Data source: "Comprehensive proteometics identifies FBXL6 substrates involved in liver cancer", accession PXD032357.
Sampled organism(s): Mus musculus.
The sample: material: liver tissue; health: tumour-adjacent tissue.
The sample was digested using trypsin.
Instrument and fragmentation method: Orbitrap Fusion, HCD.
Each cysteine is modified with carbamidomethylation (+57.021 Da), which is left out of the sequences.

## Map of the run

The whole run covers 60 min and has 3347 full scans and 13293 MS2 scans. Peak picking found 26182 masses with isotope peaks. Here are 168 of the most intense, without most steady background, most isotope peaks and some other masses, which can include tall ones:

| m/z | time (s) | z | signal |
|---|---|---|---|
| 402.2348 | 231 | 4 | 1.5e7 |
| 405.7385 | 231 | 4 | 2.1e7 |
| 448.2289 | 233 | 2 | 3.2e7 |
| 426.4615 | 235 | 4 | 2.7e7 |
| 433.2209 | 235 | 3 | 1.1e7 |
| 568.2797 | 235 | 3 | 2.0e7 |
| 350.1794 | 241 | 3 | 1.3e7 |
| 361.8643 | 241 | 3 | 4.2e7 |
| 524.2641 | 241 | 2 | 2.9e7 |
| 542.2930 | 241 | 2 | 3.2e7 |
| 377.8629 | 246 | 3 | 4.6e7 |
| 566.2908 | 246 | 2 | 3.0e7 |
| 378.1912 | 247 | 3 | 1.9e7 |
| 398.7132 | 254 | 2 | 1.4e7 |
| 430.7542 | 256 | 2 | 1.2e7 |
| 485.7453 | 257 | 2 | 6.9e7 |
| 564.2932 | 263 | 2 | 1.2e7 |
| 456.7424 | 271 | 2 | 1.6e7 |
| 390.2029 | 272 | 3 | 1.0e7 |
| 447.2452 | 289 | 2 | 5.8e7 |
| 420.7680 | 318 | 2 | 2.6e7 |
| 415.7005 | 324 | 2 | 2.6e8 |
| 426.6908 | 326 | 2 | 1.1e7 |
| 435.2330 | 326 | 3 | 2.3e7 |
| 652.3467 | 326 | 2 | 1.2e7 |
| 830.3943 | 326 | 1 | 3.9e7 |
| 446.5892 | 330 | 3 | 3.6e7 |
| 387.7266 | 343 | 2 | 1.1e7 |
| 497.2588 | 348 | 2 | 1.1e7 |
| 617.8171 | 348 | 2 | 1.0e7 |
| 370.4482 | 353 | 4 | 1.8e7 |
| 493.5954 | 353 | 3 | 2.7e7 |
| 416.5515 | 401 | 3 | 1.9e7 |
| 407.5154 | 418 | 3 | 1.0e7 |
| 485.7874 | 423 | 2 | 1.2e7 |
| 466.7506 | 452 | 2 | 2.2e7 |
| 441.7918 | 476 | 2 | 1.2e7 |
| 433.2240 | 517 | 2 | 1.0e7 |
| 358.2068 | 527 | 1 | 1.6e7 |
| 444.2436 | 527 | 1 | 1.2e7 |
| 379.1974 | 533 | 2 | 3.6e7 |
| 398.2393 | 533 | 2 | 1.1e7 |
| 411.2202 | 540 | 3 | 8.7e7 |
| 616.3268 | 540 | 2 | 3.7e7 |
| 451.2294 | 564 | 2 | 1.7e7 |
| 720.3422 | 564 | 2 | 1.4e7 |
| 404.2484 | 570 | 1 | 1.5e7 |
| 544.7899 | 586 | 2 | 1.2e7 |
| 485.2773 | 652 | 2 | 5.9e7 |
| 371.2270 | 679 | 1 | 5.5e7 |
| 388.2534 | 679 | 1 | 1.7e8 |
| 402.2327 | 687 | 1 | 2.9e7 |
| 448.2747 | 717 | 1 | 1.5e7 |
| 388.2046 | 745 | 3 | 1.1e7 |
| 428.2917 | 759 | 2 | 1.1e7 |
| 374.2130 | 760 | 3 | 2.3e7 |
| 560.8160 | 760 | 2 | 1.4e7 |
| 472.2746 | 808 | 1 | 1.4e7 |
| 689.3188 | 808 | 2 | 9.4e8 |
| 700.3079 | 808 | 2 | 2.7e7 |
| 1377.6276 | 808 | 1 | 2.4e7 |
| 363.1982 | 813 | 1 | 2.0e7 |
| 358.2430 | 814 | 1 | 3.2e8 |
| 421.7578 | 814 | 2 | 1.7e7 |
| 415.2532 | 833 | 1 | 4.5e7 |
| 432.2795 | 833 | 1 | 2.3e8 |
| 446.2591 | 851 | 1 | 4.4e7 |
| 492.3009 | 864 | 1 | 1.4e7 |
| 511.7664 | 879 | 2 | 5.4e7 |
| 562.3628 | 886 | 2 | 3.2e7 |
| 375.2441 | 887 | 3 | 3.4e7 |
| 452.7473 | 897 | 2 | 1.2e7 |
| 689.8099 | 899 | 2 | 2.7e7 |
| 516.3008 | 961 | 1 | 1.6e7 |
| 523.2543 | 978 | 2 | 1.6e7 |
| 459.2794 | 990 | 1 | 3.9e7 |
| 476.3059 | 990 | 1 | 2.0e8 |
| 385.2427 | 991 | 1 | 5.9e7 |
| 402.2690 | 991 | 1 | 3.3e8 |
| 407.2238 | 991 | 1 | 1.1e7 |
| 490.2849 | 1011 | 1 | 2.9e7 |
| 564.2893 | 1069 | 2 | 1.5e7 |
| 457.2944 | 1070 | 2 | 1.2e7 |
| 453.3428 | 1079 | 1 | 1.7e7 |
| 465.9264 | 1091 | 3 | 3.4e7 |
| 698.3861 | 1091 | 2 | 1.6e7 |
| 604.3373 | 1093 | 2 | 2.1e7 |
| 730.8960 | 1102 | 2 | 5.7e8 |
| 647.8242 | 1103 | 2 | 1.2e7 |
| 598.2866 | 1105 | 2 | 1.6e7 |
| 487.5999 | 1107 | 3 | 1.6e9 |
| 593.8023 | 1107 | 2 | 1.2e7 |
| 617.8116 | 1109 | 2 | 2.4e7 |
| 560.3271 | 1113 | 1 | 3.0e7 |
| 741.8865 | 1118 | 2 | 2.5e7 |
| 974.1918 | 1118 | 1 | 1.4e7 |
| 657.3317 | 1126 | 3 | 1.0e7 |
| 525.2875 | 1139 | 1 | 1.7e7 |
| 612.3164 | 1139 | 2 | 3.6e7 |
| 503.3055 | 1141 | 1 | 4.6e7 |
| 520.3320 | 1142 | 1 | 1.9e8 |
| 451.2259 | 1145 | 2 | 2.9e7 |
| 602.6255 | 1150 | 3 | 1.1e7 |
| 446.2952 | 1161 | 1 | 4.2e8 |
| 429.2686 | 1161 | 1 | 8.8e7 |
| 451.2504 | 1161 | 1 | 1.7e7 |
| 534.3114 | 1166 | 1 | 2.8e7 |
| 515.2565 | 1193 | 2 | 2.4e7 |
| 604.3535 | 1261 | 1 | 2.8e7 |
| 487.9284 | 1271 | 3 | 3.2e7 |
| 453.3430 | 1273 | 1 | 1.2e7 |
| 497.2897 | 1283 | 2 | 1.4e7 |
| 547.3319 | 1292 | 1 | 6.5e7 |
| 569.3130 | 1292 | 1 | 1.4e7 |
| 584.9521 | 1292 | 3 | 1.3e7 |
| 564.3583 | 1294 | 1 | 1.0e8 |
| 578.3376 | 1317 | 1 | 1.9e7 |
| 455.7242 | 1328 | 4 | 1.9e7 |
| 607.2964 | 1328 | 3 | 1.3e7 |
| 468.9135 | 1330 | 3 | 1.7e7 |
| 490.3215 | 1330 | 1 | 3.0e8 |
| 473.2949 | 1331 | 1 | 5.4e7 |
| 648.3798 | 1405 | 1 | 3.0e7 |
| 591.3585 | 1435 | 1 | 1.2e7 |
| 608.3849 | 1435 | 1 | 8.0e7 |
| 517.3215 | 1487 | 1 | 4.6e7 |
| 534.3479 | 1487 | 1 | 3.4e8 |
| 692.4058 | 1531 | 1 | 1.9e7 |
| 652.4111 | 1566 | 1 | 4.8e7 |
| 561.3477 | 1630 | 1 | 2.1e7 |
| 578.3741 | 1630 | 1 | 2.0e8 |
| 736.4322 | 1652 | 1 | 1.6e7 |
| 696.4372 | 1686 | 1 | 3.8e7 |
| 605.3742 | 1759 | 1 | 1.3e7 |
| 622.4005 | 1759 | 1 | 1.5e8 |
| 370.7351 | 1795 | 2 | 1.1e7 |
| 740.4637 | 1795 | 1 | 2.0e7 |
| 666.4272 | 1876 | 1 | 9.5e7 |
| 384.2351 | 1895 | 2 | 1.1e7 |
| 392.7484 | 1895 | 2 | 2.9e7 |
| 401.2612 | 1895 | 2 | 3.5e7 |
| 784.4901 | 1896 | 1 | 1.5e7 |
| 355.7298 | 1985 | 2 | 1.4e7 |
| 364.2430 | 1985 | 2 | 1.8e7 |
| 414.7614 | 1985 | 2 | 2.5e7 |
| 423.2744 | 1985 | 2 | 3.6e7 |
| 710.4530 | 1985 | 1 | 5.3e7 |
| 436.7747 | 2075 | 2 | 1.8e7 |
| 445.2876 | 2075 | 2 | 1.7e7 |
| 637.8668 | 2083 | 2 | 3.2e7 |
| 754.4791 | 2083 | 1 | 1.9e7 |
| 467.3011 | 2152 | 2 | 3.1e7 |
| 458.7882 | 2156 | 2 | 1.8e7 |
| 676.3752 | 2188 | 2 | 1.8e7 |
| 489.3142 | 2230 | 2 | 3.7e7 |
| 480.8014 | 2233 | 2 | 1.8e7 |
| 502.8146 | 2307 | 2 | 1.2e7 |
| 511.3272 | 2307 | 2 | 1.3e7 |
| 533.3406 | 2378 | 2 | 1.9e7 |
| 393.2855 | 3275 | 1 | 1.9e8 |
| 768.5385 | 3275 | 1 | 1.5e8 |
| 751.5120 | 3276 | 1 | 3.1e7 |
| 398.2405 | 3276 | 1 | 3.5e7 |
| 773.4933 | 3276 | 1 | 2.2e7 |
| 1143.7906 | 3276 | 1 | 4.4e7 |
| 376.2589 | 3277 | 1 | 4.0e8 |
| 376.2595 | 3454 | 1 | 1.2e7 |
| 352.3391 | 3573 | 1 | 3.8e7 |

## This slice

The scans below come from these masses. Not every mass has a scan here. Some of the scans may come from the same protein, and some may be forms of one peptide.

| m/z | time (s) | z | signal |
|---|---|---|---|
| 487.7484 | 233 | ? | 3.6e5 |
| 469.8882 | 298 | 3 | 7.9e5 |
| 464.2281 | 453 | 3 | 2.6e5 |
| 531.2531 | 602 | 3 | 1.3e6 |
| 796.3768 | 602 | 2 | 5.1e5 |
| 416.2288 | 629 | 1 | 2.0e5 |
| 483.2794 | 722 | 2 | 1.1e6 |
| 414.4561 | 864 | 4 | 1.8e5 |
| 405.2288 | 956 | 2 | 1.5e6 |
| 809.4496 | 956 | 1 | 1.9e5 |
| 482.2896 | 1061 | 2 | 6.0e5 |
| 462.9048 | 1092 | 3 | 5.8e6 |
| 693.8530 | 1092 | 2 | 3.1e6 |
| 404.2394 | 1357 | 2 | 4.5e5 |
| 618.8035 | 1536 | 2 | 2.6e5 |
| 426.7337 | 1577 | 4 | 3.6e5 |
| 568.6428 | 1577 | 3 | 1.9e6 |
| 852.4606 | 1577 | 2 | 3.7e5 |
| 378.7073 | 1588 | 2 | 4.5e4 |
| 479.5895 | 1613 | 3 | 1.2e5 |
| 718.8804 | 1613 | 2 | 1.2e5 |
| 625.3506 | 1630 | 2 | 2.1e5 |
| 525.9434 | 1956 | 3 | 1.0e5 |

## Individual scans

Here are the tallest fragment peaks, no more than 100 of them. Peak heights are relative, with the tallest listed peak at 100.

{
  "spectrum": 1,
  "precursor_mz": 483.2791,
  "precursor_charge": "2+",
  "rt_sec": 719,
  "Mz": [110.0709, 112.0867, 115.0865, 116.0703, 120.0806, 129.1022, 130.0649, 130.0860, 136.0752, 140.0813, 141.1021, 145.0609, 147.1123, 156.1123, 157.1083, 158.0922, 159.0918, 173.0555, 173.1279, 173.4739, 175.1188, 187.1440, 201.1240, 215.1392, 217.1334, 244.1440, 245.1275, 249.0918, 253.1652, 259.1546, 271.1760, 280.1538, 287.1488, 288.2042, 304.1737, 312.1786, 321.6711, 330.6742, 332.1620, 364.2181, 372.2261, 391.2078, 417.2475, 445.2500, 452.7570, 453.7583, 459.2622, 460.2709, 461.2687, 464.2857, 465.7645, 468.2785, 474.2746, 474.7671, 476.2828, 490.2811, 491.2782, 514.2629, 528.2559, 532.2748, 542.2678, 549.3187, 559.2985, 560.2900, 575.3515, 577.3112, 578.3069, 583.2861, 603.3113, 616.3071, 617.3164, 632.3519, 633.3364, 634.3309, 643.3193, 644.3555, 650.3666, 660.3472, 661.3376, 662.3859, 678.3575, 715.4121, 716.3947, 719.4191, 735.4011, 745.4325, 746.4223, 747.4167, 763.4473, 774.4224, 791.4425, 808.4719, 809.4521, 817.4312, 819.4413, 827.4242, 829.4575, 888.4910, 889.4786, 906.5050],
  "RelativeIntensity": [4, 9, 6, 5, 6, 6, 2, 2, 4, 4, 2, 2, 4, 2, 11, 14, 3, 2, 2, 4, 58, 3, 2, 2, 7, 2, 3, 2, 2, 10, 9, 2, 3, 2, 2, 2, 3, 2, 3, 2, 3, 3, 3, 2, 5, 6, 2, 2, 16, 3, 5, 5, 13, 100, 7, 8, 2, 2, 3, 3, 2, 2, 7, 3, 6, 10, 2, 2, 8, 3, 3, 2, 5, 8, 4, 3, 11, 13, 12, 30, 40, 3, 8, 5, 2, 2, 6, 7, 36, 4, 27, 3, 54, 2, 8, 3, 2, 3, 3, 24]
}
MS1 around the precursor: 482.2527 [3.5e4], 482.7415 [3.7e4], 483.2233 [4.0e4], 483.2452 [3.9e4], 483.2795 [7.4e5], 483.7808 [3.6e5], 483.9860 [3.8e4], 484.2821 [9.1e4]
Interpreted peaks:
mz,ion
112.0867,immonium R-NH3
120.0806,immonium F
157.1083,y1-H2O
158.0922,y1-NH3
175.1188,y1
187.1440,TL-CO internal
215.1392,TL internal
271.1760,y2-NH3
280.1538,b5-H2O++
287.1488,b2-NH3
288.2042,y2
304.1737,b2
330.6742,b6-H2O++
372.2261,y3-NH3
391.2078,b3
459.2622,y4-NH3
474.2746,p-H2O++
474.7671,p-NH3++
476.2828,y4
490.2811,b4
549.3187,a5
559.2985,b5-H2O
560.2900,b5-NH3
575.3515,y5
577.3112,b5
650.3666,a6
660.3472,b6-H2O
661.3376,b6-NH3
662.3859,y6
678.3575,b6
763.4473,a7
774.4224,b7-NH3
791.4425,b7
809.4521,y7
Best match: RFSVSTLR (prob. 99%)
Protein: Cytochrome P450 2D26 (Cyp2d26, Q8CIM7) (or a close relative)

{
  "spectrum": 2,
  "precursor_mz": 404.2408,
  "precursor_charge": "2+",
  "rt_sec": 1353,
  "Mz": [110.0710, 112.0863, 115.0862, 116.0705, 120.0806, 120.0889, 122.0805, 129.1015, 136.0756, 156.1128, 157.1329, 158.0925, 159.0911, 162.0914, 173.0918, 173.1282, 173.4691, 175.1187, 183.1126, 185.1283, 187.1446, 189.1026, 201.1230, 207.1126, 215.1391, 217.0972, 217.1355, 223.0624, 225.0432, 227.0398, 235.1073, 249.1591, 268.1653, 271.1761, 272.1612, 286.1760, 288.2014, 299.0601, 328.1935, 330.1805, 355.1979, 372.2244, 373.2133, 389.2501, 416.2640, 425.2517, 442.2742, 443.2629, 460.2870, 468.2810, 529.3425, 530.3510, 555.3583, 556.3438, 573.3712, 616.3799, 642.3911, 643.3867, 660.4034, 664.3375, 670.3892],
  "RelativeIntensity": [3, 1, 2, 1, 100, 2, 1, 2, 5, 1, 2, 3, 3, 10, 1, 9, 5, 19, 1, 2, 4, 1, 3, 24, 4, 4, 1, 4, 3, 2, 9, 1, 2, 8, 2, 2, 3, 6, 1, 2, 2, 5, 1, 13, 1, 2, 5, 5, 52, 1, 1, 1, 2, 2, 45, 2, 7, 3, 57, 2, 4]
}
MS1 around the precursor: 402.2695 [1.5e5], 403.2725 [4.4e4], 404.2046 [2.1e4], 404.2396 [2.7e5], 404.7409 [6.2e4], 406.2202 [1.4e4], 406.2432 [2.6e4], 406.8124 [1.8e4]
Interpreted peaks:
mz,ion
112.0863,immonium R-NH3
120.0806,immonium F
157.1329,IA-CO internal
158.0925,y1-NH3
173.0918,AT internal
173.1282,SI-CO internal
175.1187,y1
183.1126,SI-H2O internal
185.1283,IA internal
187.1446,TL-CO internal
201.1230,SI internal
207.1126,a2
215.1391,TL internal
217.0972,b2-H2O
235.1073,b2
268.1653,IAT-H2O internal
271.1761,y2-NH3
272.1612,SIA internal
286.1760,IAT internal
288.2014,y2
330.1805,b3-H2O
372.2244,y3-NH3
389.2501,y3
442.2742,y4-H2O
443.2629,y4-NH3
460.2870,y4
555.3583,y5-H2O
556.3438,y5-NH3
573.3712,y5
642.3911,y6-H2O
660.4034,y6
Best match: FSIATLR (prob. 99%)
Protein: Cytochrome P450 2A5 (Cyp2a5, P20852) (or a close relative)

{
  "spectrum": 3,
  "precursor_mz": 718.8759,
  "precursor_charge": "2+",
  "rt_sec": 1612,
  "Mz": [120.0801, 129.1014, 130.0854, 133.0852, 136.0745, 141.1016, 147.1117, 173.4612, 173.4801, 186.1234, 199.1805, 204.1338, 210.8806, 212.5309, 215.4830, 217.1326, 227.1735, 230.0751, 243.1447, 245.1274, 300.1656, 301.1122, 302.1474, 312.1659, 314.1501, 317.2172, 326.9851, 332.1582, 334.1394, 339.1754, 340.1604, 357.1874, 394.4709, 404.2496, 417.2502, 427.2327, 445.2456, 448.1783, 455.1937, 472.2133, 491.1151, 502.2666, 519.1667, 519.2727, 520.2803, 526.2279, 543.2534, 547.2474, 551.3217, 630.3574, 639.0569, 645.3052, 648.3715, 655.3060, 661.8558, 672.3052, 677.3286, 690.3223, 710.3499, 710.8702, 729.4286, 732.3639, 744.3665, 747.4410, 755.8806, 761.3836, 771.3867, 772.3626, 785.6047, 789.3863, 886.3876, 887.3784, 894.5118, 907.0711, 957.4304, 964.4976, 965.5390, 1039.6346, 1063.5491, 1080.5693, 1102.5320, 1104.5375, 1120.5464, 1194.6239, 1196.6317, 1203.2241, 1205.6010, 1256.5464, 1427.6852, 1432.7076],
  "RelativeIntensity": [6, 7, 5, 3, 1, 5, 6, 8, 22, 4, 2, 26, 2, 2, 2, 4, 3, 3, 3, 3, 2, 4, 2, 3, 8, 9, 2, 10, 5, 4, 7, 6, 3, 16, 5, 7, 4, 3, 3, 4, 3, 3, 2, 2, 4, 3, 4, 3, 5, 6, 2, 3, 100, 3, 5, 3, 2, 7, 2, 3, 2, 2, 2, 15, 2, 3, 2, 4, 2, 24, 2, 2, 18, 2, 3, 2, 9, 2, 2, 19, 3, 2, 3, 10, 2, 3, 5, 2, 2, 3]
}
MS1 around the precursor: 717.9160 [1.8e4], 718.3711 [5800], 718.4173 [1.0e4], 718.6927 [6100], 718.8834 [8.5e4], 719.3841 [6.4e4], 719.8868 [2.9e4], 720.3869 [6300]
Interpreted peaks:
mz,ion
120.0801,immonium F
129.1014,y1-H2O
130.0854,y1-NH3
147.1117,y1
186.1234,y2-H2O
204.1338,y2
217.1326,PF-CO internal
230.0751,ND internal
245.1274,PF internal
301.1122,NDA internal
314.1501,PFS-H2O internal
317.2172,y3
332.1582,PFS internal
334.1394,DAF internal
339.1754,b2-H2O
340.1604,b2-NH3
357.1874,b2
404.2496,y4
445.2456,PFSI internal
448.1783,NDAF internal
455.1937,b3-NH3
472.2133,b3
502.2666,PFSIG internal
526.2279,b4-NH3
543.2534,b4
551.3217,y5
630.3574,y6-H2O
648.3715,y6
672.3052,b5-H2O
690.3223,b5
729.4286,y7-H2O
747.4410,y7
771.3867,b6-H2O
772.3626,b6-NH3
789.3863,b6
894.5118,y8
965.5390,y9
1063.5491,y10-NH3
1080.5693,y10
1102.5320,b9-H2O
1120.5464,b9
1194.6239,y11
Best match: K(gg)NDAFVPFSIGK (prob. 90%)
Protein: Cytochrome P450 2A5 (Cyp2a5, P20852)

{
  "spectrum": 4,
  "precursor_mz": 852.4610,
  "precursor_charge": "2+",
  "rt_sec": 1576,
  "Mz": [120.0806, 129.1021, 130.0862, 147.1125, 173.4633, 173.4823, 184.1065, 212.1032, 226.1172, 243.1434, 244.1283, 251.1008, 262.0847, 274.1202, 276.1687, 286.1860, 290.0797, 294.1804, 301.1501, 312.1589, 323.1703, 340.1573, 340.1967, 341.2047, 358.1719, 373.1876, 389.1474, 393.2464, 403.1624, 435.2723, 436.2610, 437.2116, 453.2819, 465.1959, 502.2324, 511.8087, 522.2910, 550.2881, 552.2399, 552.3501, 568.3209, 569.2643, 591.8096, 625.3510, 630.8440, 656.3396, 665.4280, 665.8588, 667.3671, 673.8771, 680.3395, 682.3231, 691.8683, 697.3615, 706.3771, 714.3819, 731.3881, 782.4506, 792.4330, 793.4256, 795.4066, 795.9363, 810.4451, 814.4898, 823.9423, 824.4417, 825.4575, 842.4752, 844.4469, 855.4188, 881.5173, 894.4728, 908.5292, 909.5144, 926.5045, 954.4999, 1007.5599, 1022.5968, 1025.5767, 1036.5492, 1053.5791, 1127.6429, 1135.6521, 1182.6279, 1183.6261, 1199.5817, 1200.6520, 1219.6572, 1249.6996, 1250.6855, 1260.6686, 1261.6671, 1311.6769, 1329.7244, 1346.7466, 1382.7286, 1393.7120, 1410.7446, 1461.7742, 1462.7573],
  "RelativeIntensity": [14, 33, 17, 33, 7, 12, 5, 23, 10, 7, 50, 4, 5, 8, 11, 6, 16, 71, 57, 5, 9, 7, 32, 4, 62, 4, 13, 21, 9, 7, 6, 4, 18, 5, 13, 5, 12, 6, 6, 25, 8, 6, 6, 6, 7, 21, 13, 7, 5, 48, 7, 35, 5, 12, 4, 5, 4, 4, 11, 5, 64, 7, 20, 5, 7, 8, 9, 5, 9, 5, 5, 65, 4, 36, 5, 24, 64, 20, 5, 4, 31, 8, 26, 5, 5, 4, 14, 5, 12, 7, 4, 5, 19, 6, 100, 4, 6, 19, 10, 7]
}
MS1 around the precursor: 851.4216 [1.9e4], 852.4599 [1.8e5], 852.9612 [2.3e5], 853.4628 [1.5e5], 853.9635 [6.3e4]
Interpreted peaks:
mz,ion
120.0806,immonium F
129.1021,y1-H2O
130.0862,y1-NH3
147.1125,y1
184.1065,PN-CO internal
212.1032,PN internal
243.1434,NK internal
262.0847,CE-CO internal
274.1202,LC internal
276.1687,y2-H2O
290.0797,CE internal
294.1804,y2
340.1573,b2-H2O
340.1967,PNK internal
358.1719,b2
373.1876,VLC internal
389.1474,CEV internal
393.2464,y3
403.1624,LCE internal
437.2116,b3-H2O
453.2819,PNKL internal
502.2324,VLCE internal
522.2910,y4
552.2399,b4-NH3
552.3501,PNKLV internal
569.2643,b4
625.3510,y10++
656.3396,b10++
673.8771,y11++
680.3395,b5-NH3
682.3231,y5
697.3615,b5
731.3881,y12++
782.4506,a6
792.4330,b6-H2O
793.4256,b6-NH3
795.4066,y6
810.4451,b6
881.5173,a7
894.4728,y7
909.5144,b7
1007.5599,y8
1022.5968,b8
1135.6521,y9
1182.6279,b9
1183.6261,b9 iso1
1249.6996,y10
1311.6769,b10
1329.7244,y11-NH3
1346.7466,y11
1393.7120,b11-NH3
1410.7446,b11
1461.7742,y12
Best match: K(gg)DPNKLVLCEVFK (prob. 99%)
Protein: Glutamine synthetase (Glul, P15105)

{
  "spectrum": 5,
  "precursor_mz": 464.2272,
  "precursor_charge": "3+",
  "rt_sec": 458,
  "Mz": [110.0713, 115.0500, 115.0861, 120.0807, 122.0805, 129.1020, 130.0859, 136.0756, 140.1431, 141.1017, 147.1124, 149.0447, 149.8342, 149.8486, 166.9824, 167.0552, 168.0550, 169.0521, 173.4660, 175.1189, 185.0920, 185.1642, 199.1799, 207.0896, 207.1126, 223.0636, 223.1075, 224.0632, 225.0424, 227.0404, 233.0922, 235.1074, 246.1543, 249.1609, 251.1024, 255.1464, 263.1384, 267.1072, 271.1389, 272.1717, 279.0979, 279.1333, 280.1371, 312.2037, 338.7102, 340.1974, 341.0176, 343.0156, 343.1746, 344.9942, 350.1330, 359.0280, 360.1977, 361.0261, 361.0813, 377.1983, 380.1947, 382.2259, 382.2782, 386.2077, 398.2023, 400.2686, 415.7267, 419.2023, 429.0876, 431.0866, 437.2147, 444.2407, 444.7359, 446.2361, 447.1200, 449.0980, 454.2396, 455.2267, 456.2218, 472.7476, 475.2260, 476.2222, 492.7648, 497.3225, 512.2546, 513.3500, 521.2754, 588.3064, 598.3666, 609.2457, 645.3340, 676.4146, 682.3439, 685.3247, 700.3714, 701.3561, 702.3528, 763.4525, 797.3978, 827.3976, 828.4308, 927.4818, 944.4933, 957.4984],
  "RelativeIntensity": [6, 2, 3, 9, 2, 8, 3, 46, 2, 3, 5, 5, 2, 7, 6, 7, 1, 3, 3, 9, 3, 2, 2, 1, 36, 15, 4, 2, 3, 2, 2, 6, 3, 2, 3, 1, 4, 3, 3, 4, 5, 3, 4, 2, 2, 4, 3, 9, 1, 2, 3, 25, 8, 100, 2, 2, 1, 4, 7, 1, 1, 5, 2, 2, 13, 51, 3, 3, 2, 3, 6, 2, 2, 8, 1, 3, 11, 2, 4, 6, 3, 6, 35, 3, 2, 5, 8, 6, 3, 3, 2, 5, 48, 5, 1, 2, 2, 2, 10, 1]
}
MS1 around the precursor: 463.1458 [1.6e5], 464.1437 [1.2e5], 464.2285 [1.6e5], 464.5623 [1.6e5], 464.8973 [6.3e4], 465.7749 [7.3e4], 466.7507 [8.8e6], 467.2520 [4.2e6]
Interpreted peaks:
mz,ion
136.0756,immonium Y
175.1189,y1
207.1126,a2
235.1074,b2
246.1543,y2
343.1746,y3-NH3
350.1330,b3
360.1977,y3
454.2396,PK(gg)GG internal
455.2267,DPK(gg) internal
472.7476,y8++
475.2260,y4
521.2754,y9++
588.3064,y5
645.3340,y6
685.3247,y7-NH3
702.3528,y7
944.4933,y8
Best match: AYDPK(gg)GGLDNAR (prob. 99%)
Protein: Glutamine synthetase (Glul, P15105)

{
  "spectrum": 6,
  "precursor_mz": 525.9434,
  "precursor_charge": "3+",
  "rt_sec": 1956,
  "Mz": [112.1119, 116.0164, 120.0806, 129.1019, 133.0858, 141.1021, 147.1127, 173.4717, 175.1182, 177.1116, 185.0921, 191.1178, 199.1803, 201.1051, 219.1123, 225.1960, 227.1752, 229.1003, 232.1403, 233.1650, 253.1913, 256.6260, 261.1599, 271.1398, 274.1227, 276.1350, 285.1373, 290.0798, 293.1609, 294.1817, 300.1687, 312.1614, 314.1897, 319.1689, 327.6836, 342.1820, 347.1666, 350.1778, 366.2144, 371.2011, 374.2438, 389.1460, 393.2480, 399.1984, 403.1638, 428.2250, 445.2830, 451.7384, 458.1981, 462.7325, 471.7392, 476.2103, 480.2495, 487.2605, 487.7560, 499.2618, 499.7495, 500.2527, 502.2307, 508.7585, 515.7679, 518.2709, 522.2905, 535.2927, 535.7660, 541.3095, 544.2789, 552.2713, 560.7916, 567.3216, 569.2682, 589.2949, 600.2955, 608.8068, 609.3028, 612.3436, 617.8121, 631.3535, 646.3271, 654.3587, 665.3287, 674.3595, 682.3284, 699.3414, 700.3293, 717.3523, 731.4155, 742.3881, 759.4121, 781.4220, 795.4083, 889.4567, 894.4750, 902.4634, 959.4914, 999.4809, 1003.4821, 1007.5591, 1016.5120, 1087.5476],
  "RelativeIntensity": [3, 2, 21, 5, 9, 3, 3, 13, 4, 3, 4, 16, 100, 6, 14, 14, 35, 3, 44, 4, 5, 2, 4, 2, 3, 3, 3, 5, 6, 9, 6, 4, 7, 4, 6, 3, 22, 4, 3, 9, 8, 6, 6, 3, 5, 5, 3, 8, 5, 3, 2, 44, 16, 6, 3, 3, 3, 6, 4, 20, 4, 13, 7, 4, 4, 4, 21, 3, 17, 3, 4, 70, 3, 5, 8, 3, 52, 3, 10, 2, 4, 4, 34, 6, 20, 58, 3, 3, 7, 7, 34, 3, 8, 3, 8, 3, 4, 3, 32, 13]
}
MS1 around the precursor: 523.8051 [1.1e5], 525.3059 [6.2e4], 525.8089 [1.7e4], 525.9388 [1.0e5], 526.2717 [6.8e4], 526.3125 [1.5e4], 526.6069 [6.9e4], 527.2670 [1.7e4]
Compared with scan 4, this peptide measures about 128.10 Da lighter. The peaks in common include scan 4's y1, y2, y3, y4, y5, y6, y7 and y8. Moved by the same mass: scan 4's b5 to 569.2682 (b4 here), b7 to 781.4220 (b6 here).
Interpreted peaks:
mz,ion
120.0806,immonium F
129.1019,y1-H2O
147.1127,y1
185.0921,a2
276.1350,b4-H2O++
285.1373,b4++
294.1817,y2
393.2480,y3
522.2905,y4
569.2682,b4
665.3287,b5-NH3
682.3284,y5
781.4220,b6
795.4083,y6
894.4750,y7
1007.5591,y8
Best match: DPNK(gg)LVLCEVFK (prob. 90%)
Protein: Glutamine synthetase (Glul, P15105)

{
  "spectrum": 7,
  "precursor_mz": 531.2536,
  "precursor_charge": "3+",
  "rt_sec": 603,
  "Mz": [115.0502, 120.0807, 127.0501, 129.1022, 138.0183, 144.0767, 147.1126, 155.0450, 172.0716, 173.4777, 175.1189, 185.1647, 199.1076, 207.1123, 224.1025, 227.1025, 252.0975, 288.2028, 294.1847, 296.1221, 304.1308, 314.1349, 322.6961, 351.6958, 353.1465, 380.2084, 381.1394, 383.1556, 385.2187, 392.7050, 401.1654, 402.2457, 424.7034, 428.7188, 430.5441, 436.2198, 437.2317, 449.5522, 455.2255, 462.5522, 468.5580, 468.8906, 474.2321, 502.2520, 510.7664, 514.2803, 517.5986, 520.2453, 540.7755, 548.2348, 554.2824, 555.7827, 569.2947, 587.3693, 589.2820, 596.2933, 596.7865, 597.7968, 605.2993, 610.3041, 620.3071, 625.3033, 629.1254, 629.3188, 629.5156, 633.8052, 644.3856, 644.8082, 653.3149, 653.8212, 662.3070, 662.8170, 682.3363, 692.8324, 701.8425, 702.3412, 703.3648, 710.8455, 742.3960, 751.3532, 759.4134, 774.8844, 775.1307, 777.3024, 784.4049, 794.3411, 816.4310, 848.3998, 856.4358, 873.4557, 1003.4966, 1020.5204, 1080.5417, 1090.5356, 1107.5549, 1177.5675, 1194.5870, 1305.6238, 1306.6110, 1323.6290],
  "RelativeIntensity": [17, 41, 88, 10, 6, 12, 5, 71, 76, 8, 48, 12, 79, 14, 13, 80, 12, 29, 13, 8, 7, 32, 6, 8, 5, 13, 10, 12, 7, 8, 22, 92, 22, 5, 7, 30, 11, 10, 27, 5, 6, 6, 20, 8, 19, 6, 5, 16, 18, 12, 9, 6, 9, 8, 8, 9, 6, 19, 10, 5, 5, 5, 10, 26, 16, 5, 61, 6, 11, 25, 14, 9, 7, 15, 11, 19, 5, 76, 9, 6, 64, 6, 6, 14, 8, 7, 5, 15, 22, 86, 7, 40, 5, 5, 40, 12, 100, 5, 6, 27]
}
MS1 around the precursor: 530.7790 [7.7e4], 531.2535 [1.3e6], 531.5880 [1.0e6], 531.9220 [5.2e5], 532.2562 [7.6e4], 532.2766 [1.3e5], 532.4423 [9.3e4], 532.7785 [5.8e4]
Interpreted peaks:
mz,ion
120.0807,immonium F
144.0767,a2
155.0450,b2-NH3
172.0716,b2
175.1189,y1
199.1076,PE-CO internal
227.1025,PE internal
252.0975,b3-NH3
288.2028,y2
296.1221,PES-H2O internal
314.1349,PES internal
322.6961,y4++
380.2084,y5++
381.1394,b4-NH3
385.2187,y3-NH3
401.1654,PESS internal
402.2457,y3
428.7188,y6-NH3++
437.2317,y6++
474.2321,y11+++
502.2520,y7-NH3++
510.7664,y7++
548.2348,PESSF internal
554.2824,y8++
589.2820,y9-NH3++
597.7968,y9++
644.3856,y4
653.3149,y10-H2O++
701.8425,y11-H2O++
710.8455,y11++
759.4134,y5
856.4358,y6-NH3
873.4557,y6
1003.4966,y7-NH3
1020.5204,y7
1090.5356,y8-NH3
1107.5549,y8
1177.5675,y9-NH3
1194.5870,y9
1305.6238,y10-H2O
1306.6110,y10-NH3
1323.6290,y10
Best match: GNPESSFNDK(gg)NLR (prob. 99%)
Protein: Cytochrome P450 2D26 (Cyp2d26, Q8CIM7)

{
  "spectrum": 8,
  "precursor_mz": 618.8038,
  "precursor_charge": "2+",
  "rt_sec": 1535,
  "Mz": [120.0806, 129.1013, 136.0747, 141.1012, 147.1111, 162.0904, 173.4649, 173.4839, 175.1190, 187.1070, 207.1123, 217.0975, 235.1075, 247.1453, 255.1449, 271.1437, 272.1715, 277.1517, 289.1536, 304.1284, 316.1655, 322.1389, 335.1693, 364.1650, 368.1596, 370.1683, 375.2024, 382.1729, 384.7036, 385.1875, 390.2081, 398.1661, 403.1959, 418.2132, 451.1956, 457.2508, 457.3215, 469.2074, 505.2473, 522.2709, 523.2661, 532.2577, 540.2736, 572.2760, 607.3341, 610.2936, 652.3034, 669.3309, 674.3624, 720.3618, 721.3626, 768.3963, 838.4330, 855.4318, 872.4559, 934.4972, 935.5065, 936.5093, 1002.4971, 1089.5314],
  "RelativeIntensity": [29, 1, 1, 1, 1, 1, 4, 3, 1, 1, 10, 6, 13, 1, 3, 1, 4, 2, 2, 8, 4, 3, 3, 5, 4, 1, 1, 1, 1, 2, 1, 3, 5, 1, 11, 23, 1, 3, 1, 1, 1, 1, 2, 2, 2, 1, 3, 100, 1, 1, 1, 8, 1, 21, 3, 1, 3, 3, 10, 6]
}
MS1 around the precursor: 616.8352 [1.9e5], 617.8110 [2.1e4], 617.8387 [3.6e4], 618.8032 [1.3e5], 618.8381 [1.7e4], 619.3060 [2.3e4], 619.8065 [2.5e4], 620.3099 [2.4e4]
Interpreted peaks:
mz,ion
120.0806,immonium F
175.1190,y1
187.1070,SV internal
207.1123,a2
217.0975,b2-H2O
235.1075,b2
255.1449,y2-NH3
272.1715,y2
304.1284,SFS-H2O internal
322.1389,SFS internal
335.1693,y6++
364.1650,b3-H2O
382.1729,b3
384.7036,y7++
398.1661,PDGQ internal
451.1956,b4-H2O
457.2508,y4
469.2074,b4
572.2760,y5
610.2936,p-NH3++
652.3034,y6-NH3
669.3309,y6
768.3963,y7
855.4318,y8
1002.4971,y9
1089.5314,y10
Best match: FSFSVPDGQPR (prob. 99%)
Protein: Cytochrome P450 2D26 (Cyp2d26, Q8CIM7)

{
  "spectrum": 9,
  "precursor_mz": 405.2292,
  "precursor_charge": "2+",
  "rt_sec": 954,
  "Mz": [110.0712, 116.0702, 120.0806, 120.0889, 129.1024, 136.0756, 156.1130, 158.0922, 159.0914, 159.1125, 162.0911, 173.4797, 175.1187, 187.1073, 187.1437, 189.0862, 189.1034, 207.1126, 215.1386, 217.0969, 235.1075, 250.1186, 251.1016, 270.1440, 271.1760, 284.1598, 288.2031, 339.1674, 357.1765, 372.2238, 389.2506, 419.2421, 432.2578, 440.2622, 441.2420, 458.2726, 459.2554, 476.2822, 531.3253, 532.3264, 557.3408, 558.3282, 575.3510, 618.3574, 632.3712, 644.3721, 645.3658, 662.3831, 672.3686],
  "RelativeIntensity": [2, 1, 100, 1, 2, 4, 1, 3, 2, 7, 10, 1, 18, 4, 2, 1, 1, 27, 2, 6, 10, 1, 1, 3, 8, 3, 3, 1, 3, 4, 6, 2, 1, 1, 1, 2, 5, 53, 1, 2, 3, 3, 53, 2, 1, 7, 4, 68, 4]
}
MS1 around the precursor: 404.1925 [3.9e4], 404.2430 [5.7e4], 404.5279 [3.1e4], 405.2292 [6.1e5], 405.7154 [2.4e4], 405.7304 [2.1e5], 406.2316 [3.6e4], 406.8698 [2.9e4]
Against scan 1, this peptide measures about 156.10 Da lighter. Recurring here: that scan's y1, y2, y4, y5 and y6. Shifted by that mass: that scan's b3 to 235.1075 (b2 here).
Interpreted peaks:
mz,ion
120.0806,immonium F
158.0922,y1-NH3
159.1125,SV-CO internal
175.1187,y1
187.1073,SV internal
187.1437,TL-CO internal
189.0862,ST internal
207.1126,a2
215.1386,TL internal
217.0969,b2-H2O
235.1075,b2
271.1760,y2-NH3
288.2031,y2
372.2238,y3-NH3
389.2506,y3
458.2726,y4-H2O
459.2554,y4-NH3
476.2822,y4
557.3408,y5-H2O
558.3282,y5-NH3
575.3510,y5
644.3721,y6-H2O
662.3831,y6
Best match: FSVSTLR (prob. 99%)
Protein: Cytochrome P450 2D26 (Cyp2d26, Q8CIM7) (or a close relative)

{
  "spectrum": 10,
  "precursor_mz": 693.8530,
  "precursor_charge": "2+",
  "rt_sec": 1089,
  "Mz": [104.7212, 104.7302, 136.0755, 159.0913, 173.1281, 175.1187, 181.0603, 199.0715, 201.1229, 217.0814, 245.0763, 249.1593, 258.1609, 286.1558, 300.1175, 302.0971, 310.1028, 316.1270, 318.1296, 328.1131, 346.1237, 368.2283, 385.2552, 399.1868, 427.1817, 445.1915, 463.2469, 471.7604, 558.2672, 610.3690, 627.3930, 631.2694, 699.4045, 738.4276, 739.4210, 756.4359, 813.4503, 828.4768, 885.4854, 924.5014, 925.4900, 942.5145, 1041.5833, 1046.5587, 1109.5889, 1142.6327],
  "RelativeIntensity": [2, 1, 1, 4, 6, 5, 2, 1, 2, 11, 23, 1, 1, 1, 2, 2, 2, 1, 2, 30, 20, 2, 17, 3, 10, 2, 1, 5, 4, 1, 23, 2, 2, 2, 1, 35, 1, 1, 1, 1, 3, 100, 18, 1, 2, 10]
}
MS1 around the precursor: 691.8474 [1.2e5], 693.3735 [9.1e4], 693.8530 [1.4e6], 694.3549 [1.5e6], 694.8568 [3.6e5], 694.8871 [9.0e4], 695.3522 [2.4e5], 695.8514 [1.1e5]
Interpreted peaks:
mz,ion
159.0913,immonium W
173.1281,TV-CO internal
175.1187,y1
201.1229,TV internal
217.0814,a2
245.0763,b2
258.1609,VW-CO internal
286.1558,VW internal
316.1270,WE internal
318.1296,a3
328.1131,b3-H2O
346.1237,b3
368.2283,y3-NH3
385.2552,y3
427.1817,b4-H2O
445.1915,b4
463.2469,y6-NH3++
471.7604,y6++
558.2672,WEK(gg) internal
610.3690,y4-NH3
627.3930,y4
631.2694,b5
738.4276,y5-H2O
756.4359,y5
924.5014,y6-H2O
925.4900,y6-NH3
942.5145,y6
1041.5833,y7
1142.6327,y8
Best match: DETVWEK(gg)PLR (prob. 99%)
Protein: Cytochrome P450 2D26 (Cyp2d26, Q8CIM7) (or a close relative)

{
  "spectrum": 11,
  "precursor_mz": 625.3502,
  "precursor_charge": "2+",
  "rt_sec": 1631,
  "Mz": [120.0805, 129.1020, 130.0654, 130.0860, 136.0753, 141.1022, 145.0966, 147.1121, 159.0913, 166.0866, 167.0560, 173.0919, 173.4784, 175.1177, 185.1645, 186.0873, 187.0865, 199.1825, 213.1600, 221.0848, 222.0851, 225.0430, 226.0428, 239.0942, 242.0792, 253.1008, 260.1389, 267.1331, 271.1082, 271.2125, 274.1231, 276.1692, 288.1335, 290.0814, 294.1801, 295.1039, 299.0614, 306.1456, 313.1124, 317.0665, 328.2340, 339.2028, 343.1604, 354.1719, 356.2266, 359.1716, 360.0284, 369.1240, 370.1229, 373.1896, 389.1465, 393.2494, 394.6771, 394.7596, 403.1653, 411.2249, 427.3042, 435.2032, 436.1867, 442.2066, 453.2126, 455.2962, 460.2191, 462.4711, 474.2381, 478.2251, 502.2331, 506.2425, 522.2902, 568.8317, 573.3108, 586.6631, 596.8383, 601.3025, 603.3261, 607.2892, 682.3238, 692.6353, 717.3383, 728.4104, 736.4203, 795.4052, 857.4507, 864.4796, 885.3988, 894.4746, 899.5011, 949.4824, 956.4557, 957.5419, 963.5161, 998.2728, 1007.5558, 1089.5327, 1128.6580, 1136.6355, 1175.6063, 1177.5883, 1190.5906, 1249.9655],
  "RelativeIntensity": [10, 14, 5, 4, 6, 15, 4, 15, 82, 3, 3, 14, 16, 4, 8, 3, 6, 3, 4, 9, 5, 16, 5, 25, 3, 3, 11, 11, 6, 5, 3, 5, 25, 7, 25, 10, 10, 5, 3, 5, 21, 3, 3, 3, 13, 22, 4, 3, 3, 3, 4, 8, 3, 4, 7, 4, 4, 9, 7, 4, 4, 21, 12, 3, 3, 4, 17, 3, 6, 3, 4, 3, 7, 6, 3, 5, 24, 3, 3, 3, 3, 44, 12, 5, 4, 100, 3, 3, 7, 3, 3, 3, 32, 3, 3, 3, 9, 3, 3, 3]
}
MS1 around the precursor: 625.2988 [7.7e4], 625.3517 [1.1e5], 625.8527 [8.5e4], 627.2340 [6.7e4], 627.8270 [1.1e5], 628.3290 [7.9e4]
Relative to scan 6, the neutral mass is about 326.12 Da lighter. Recurring here: scan 6's y1, y2, y3, y4, y5, y6, y7 and y8. Shifted by that mass: that scan's b6 to 455.2962 (b4 here).
Interpreted peaks:
mz,ion
120.0805,immonium F
129.1020,y1-H2O
130.0860,y1-NH3
147.1121,y1
276.1692,y2-H2O
294.1801,y2
328.2340,a3
339.2028,b3-NH3
356.2266,b3
373.1896,VLC internal
389.1465,CEV internal
393.2494,y3
403.1653,LCE internal
427.3042,a4
455.2962,b4
502.2331,VLCE internal
522.2902,y4
682.3238,y5
728.4104,b6
795.4052,y6
857.4507,b7
894.4746,y7
1007.5558,y8
Best match: NKLVLCEVFK (prob. 99%)
Protein: Glutamine synthetase (Glul, P15105)

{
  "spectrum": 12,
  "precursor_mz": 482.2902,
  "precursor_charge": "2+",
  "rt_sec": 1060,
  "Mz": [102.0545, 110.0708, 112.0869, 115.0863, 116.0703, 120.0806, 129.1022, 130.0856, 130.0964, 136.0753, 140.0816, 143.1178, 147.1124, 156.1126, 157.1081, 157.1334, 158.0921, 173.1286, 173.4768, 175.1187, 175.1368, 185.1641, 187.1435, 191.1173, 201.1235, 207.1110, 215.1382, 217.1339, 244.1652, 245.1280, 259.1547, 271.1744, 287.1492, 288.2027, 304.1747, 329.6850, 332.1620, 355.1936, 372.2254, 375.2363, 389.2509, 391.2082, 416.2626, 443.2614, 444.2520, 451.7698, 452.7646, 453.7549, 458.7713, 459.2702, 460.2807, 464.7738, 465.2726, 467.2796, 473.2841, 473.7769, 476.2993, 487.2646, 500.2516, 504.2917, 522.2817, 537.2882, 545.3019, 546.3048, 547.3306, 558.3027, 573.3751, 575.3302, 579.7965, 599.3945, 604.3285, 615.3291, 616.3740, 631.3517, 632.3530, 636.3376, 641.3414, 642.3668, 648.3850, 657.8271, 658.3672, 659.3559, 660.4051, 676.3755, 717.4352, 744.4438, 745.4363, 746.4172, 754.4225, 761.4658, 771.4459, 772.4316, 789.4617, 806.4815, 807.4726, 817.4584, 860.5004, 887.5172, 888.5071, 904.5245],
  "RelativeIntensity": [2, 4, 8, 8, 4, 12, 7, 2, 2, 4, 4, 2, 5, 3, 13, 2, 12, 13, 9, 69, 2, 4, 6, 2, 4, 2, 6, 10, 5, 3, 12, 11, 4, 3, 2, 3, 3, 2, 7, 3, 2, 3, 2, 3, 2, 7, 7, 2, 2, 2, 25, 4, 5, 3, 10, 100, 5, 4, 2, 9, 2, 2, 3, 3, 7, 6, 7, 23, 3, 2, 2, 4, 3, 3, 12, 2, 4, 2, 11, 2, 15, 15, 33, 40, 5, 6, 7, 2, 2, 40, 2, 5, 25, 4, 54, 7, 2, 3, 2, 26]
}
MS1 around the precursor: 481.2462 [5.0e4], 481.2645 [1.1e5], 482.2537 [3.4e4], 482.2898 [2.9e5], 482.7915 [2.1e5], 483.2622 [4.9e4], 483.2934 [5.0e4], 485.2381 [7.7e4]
Compared with scan 2, the neutral mass is about 156.10 Da heavier. The peaks in common include that scan's y1, y2, y3, y5 and y6. Moved by the same mass: that scan's b2 to 391.2082 (b3 here).
Interpreted peaks:
mz,ion
112.0869,immonium R-NH3
120.0806,immonium F
157.1081,y1-H2O
158.0921,y1-NH3
173.1286,SI-CO internal
175.1187,y1
187.1435,TL-CO internal
201.1235,SI internal
215.1382,TL internal
271.1744,y2-NH3
287.1492,b2-NH3
288.2027,y2
304.1747,b2
329.6850,b6-H2O++
372.2254,y3-NH3
389.2509,y3
391.2082,b3
443.2614,y4-NH3
473.2841,p-H2O++
473.7769,p-NH3++
476.2993,a4
487.2646,b4-NH3
504.2917,b4
547.3306,a5
558.3027,b5-NH3
573.3751,y5
575.3302,b5
648.3850,a6
658.3672,b6-H2O
659.3559,b6-NH3
660.4051,y6
676.3755,b6
761.4658,a7
771.4459,b7-H2O
772.4316,b7-NH3
789.4617,b7
807.4726,y7
Best match: RFSIATLR (prob. 99%)
Protein: Cytochrome P450 2A5 (Cyp2a5, P20852) (or a close relative)

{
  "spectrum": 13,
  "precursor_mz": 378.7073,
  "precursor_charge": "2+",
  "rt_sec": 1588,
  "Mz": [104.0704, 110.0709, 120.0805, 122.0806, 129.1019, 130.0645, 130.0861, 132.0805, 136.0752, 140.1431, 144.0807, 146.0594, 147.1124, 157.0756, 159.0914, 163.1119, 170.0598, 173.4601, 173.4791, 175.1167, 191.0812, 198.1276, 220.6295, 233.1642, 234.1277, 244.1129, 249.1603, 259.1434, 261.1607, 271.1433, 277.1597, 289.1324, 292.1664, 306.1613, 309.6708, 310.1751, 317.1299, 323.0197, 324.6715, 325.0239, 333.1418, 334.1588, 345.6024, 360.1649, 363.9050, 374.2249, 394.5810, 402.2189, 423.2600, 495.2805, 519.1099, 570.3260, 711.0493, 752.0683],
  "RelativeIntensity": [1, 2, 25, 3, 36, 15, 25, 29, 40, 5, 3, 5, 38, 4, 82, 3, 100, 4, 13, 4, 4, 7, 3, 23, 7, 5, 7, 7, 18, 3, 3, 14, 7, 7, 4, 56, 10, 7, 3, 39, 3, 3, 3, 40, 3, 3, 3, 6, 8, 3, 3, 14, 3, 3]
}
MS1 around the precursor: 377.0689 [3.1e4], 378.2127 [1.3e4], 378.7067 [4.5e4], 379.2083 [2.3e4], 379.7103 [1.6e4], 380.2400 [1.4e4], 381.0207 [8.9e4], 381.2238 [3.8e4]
Interpreted peaks: nothing assigned
Best match: unidentified

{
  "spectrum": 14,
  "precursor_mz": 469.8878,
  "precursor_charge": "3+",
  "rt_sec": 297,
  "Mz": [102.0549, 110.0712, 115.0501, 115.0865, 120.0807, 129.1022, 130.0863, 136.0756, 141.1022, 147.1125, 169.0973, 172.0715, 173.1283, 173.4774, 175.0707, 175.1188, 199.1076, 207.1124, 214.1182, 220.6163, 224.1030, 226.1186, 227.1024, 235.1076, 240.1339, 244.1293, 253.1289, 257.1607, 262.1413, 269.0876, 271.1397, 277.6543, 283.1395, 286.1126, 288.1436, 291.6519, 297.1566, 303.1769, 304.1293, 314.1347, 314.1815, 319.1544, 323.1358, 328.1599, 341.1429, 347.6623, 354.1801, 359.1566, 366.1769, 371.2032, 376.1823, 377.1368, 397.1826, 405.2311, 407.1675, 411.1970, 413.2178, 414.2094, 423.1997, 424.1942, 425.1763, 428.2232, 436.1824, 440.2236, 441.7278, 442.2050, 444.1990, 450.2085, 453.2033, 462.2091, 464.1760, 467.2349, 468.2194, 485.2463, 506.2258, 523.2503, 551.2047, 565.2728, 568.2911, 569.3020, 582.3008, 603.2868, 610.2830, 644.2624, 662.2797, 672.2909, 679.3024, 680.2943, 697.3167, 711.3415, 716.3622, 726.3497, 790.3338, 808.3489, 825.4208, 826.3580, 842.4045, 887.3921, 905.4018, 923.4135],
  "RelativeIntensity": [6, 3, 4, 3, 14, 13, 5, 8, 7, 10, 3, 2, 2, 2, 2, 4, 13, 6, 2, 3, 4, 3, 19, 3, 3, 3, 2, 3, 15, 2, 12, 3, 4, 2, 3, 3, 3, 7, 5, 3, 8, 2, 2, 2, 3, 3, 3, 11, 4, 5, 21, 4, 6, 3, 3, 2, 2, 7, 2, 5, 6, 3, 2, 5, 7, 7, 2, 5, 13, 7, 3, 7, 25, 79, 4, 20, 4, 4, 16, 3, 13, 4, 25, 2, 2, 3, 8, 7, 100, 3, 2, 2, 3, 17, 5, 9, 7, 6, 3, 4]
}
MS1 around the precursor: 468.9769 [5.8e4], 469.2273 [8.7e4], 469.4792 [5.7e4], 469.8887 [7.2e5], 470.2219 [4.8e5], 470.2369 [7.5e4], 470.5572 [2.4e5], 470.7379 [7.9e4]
Interpreted peaks:
mz,ion
102.0549,immonium E
120.0807,immonium F
129.1022,y1-H2O
130.0863,y1-NH3
147.1125,y1
172.0715,GN internal
175.0707,SS internal
199.1076,PE-CO internal
207.1124,SF-CO internal
227.1024,PE internal
235.1076,SF internal
244.1293,y2-H2O
262.1413,y2
283.1395,b5-NH3++
291.6519,b5++
297.1566,b2-NH3
314.1347,PES internal
314.1815,b2
323.1358,NPE-H2O internal
341.1429,NPE internal
347.6623,b6-NH3++
354.1801,b3-NH3
359.1566,y3-NH3
371.2032,b3
376.1823,y3
414.2094,K(gg)GN internal
436.1824,SSFN internal
453.2033,y8-H2O++
462.2091,y8++
464.1760,SFND internal
467.2349,b4-H2O
468.2194,b4-NH3
485.2463,b4
506.2258,y4-NH3
523.2503,y4
565.2728,b5-NH3
582.3008,b5
610.2830,y5
662.2797,PESSFN internal
679.3024,y6-H2O
680.2943,y6-NH3
697.3167,y6
711.3415,b6
808.3489,y7-H2O
826.3580,y7
905.4018,y8-H2O
923.4135,y8
Best match: AK(gg)GNPESSFNDK (prob. 99%)
Protein: Cytochrome P450 2D26 (Cyp2d26, Q8CIM7)

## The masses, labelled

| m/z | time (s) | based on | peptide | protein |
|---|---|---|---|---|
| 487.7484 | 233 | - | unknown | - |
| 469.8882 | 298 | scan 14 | AK(gg)GNPESSFNDK | Cyp2d26 |
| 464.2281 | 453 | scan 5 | AYDPK(gg)GGLDNAR | Glul |
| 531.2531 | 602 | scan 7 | GNPESSFNDK(gg)NLR | Cyp2d26 |
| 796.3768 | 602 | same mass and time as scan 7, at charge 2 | GNPESSFNDK(gg)NLR | Cyp2d26 |
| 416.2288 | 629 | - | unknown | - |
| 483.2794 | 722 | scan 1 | RFSVSTLR | Cyp2d26 (or a close relative) |
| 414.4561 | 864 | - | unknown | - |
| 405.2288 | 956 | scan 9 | FSVSTLR | Cyp2d26 (or a close relative) |
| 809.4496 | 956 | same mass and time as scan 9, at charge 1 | FSVSTLR | Cyp2d26 (or a close relative) |
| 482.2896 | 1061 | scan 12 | RFSIATLR | Cyp2a5 (or a close relative) |
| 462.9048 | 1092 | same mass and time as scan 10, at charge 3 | DETVWEK(gg)PLR | Cyp2d26 (or a close relative) |
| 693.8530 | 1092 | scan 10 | DETVWEK(gg)PLR | Cyp2d26 (or a close relative) |
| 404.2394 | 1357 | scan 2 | FSIATLR | Cyp2a5 (or a close relative) |
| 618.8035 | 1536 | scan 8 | FSFSVPDGQPR | Cyp2d26 |
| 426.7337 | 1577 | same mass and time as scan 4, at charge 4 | K(gg)DPNKLVLCEVFK | Glul |
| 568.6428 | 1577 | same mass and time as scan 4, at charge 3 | K(gg)DPNKLVLCEVFK | Glul |
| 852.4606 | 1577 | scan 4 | K(gg)DPNKLVLCEVFK | Glul |
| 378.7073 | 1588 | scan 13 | unknown | - |
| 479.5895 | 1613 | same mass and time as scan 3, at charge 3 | K(gg)NDAFVPFSIGK | Cyp2a5 |
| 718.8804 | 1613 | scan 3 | K(gg)NDAFVPFSIGK | Cyp2a5 |
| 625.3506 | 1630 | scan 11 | NKLVLCEVFK | Glul |
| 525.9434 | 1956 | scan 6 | DPNK(gg)LVLCEVFK | Glul |

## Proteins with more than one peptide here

- Scans 1, 7, 8, 9, 10 and 14: 6 peptides of Cytochrome P450 2D26 (Cyp2d26, Q8CIM7). These scans cover residues 136-143, 285-299, 408-417 and 467-477 of its 500 residues. 3 of the peptides could also come from a close relative.
- Scans 2, 3 and 12: 3 peptides of Cytochrome P450 2A5 (Cyp2a5, P20852). These scans cover residues 129-136 and 425-436 of its 494 residues. 2 of the peptides could also come from a close relative.
- Scans 4, 5, 6 and 11: 4 peptides of Glutamine synthetase (Glul, P15105). These scans cover residues 91-103 and 287-298 of its 373 residues.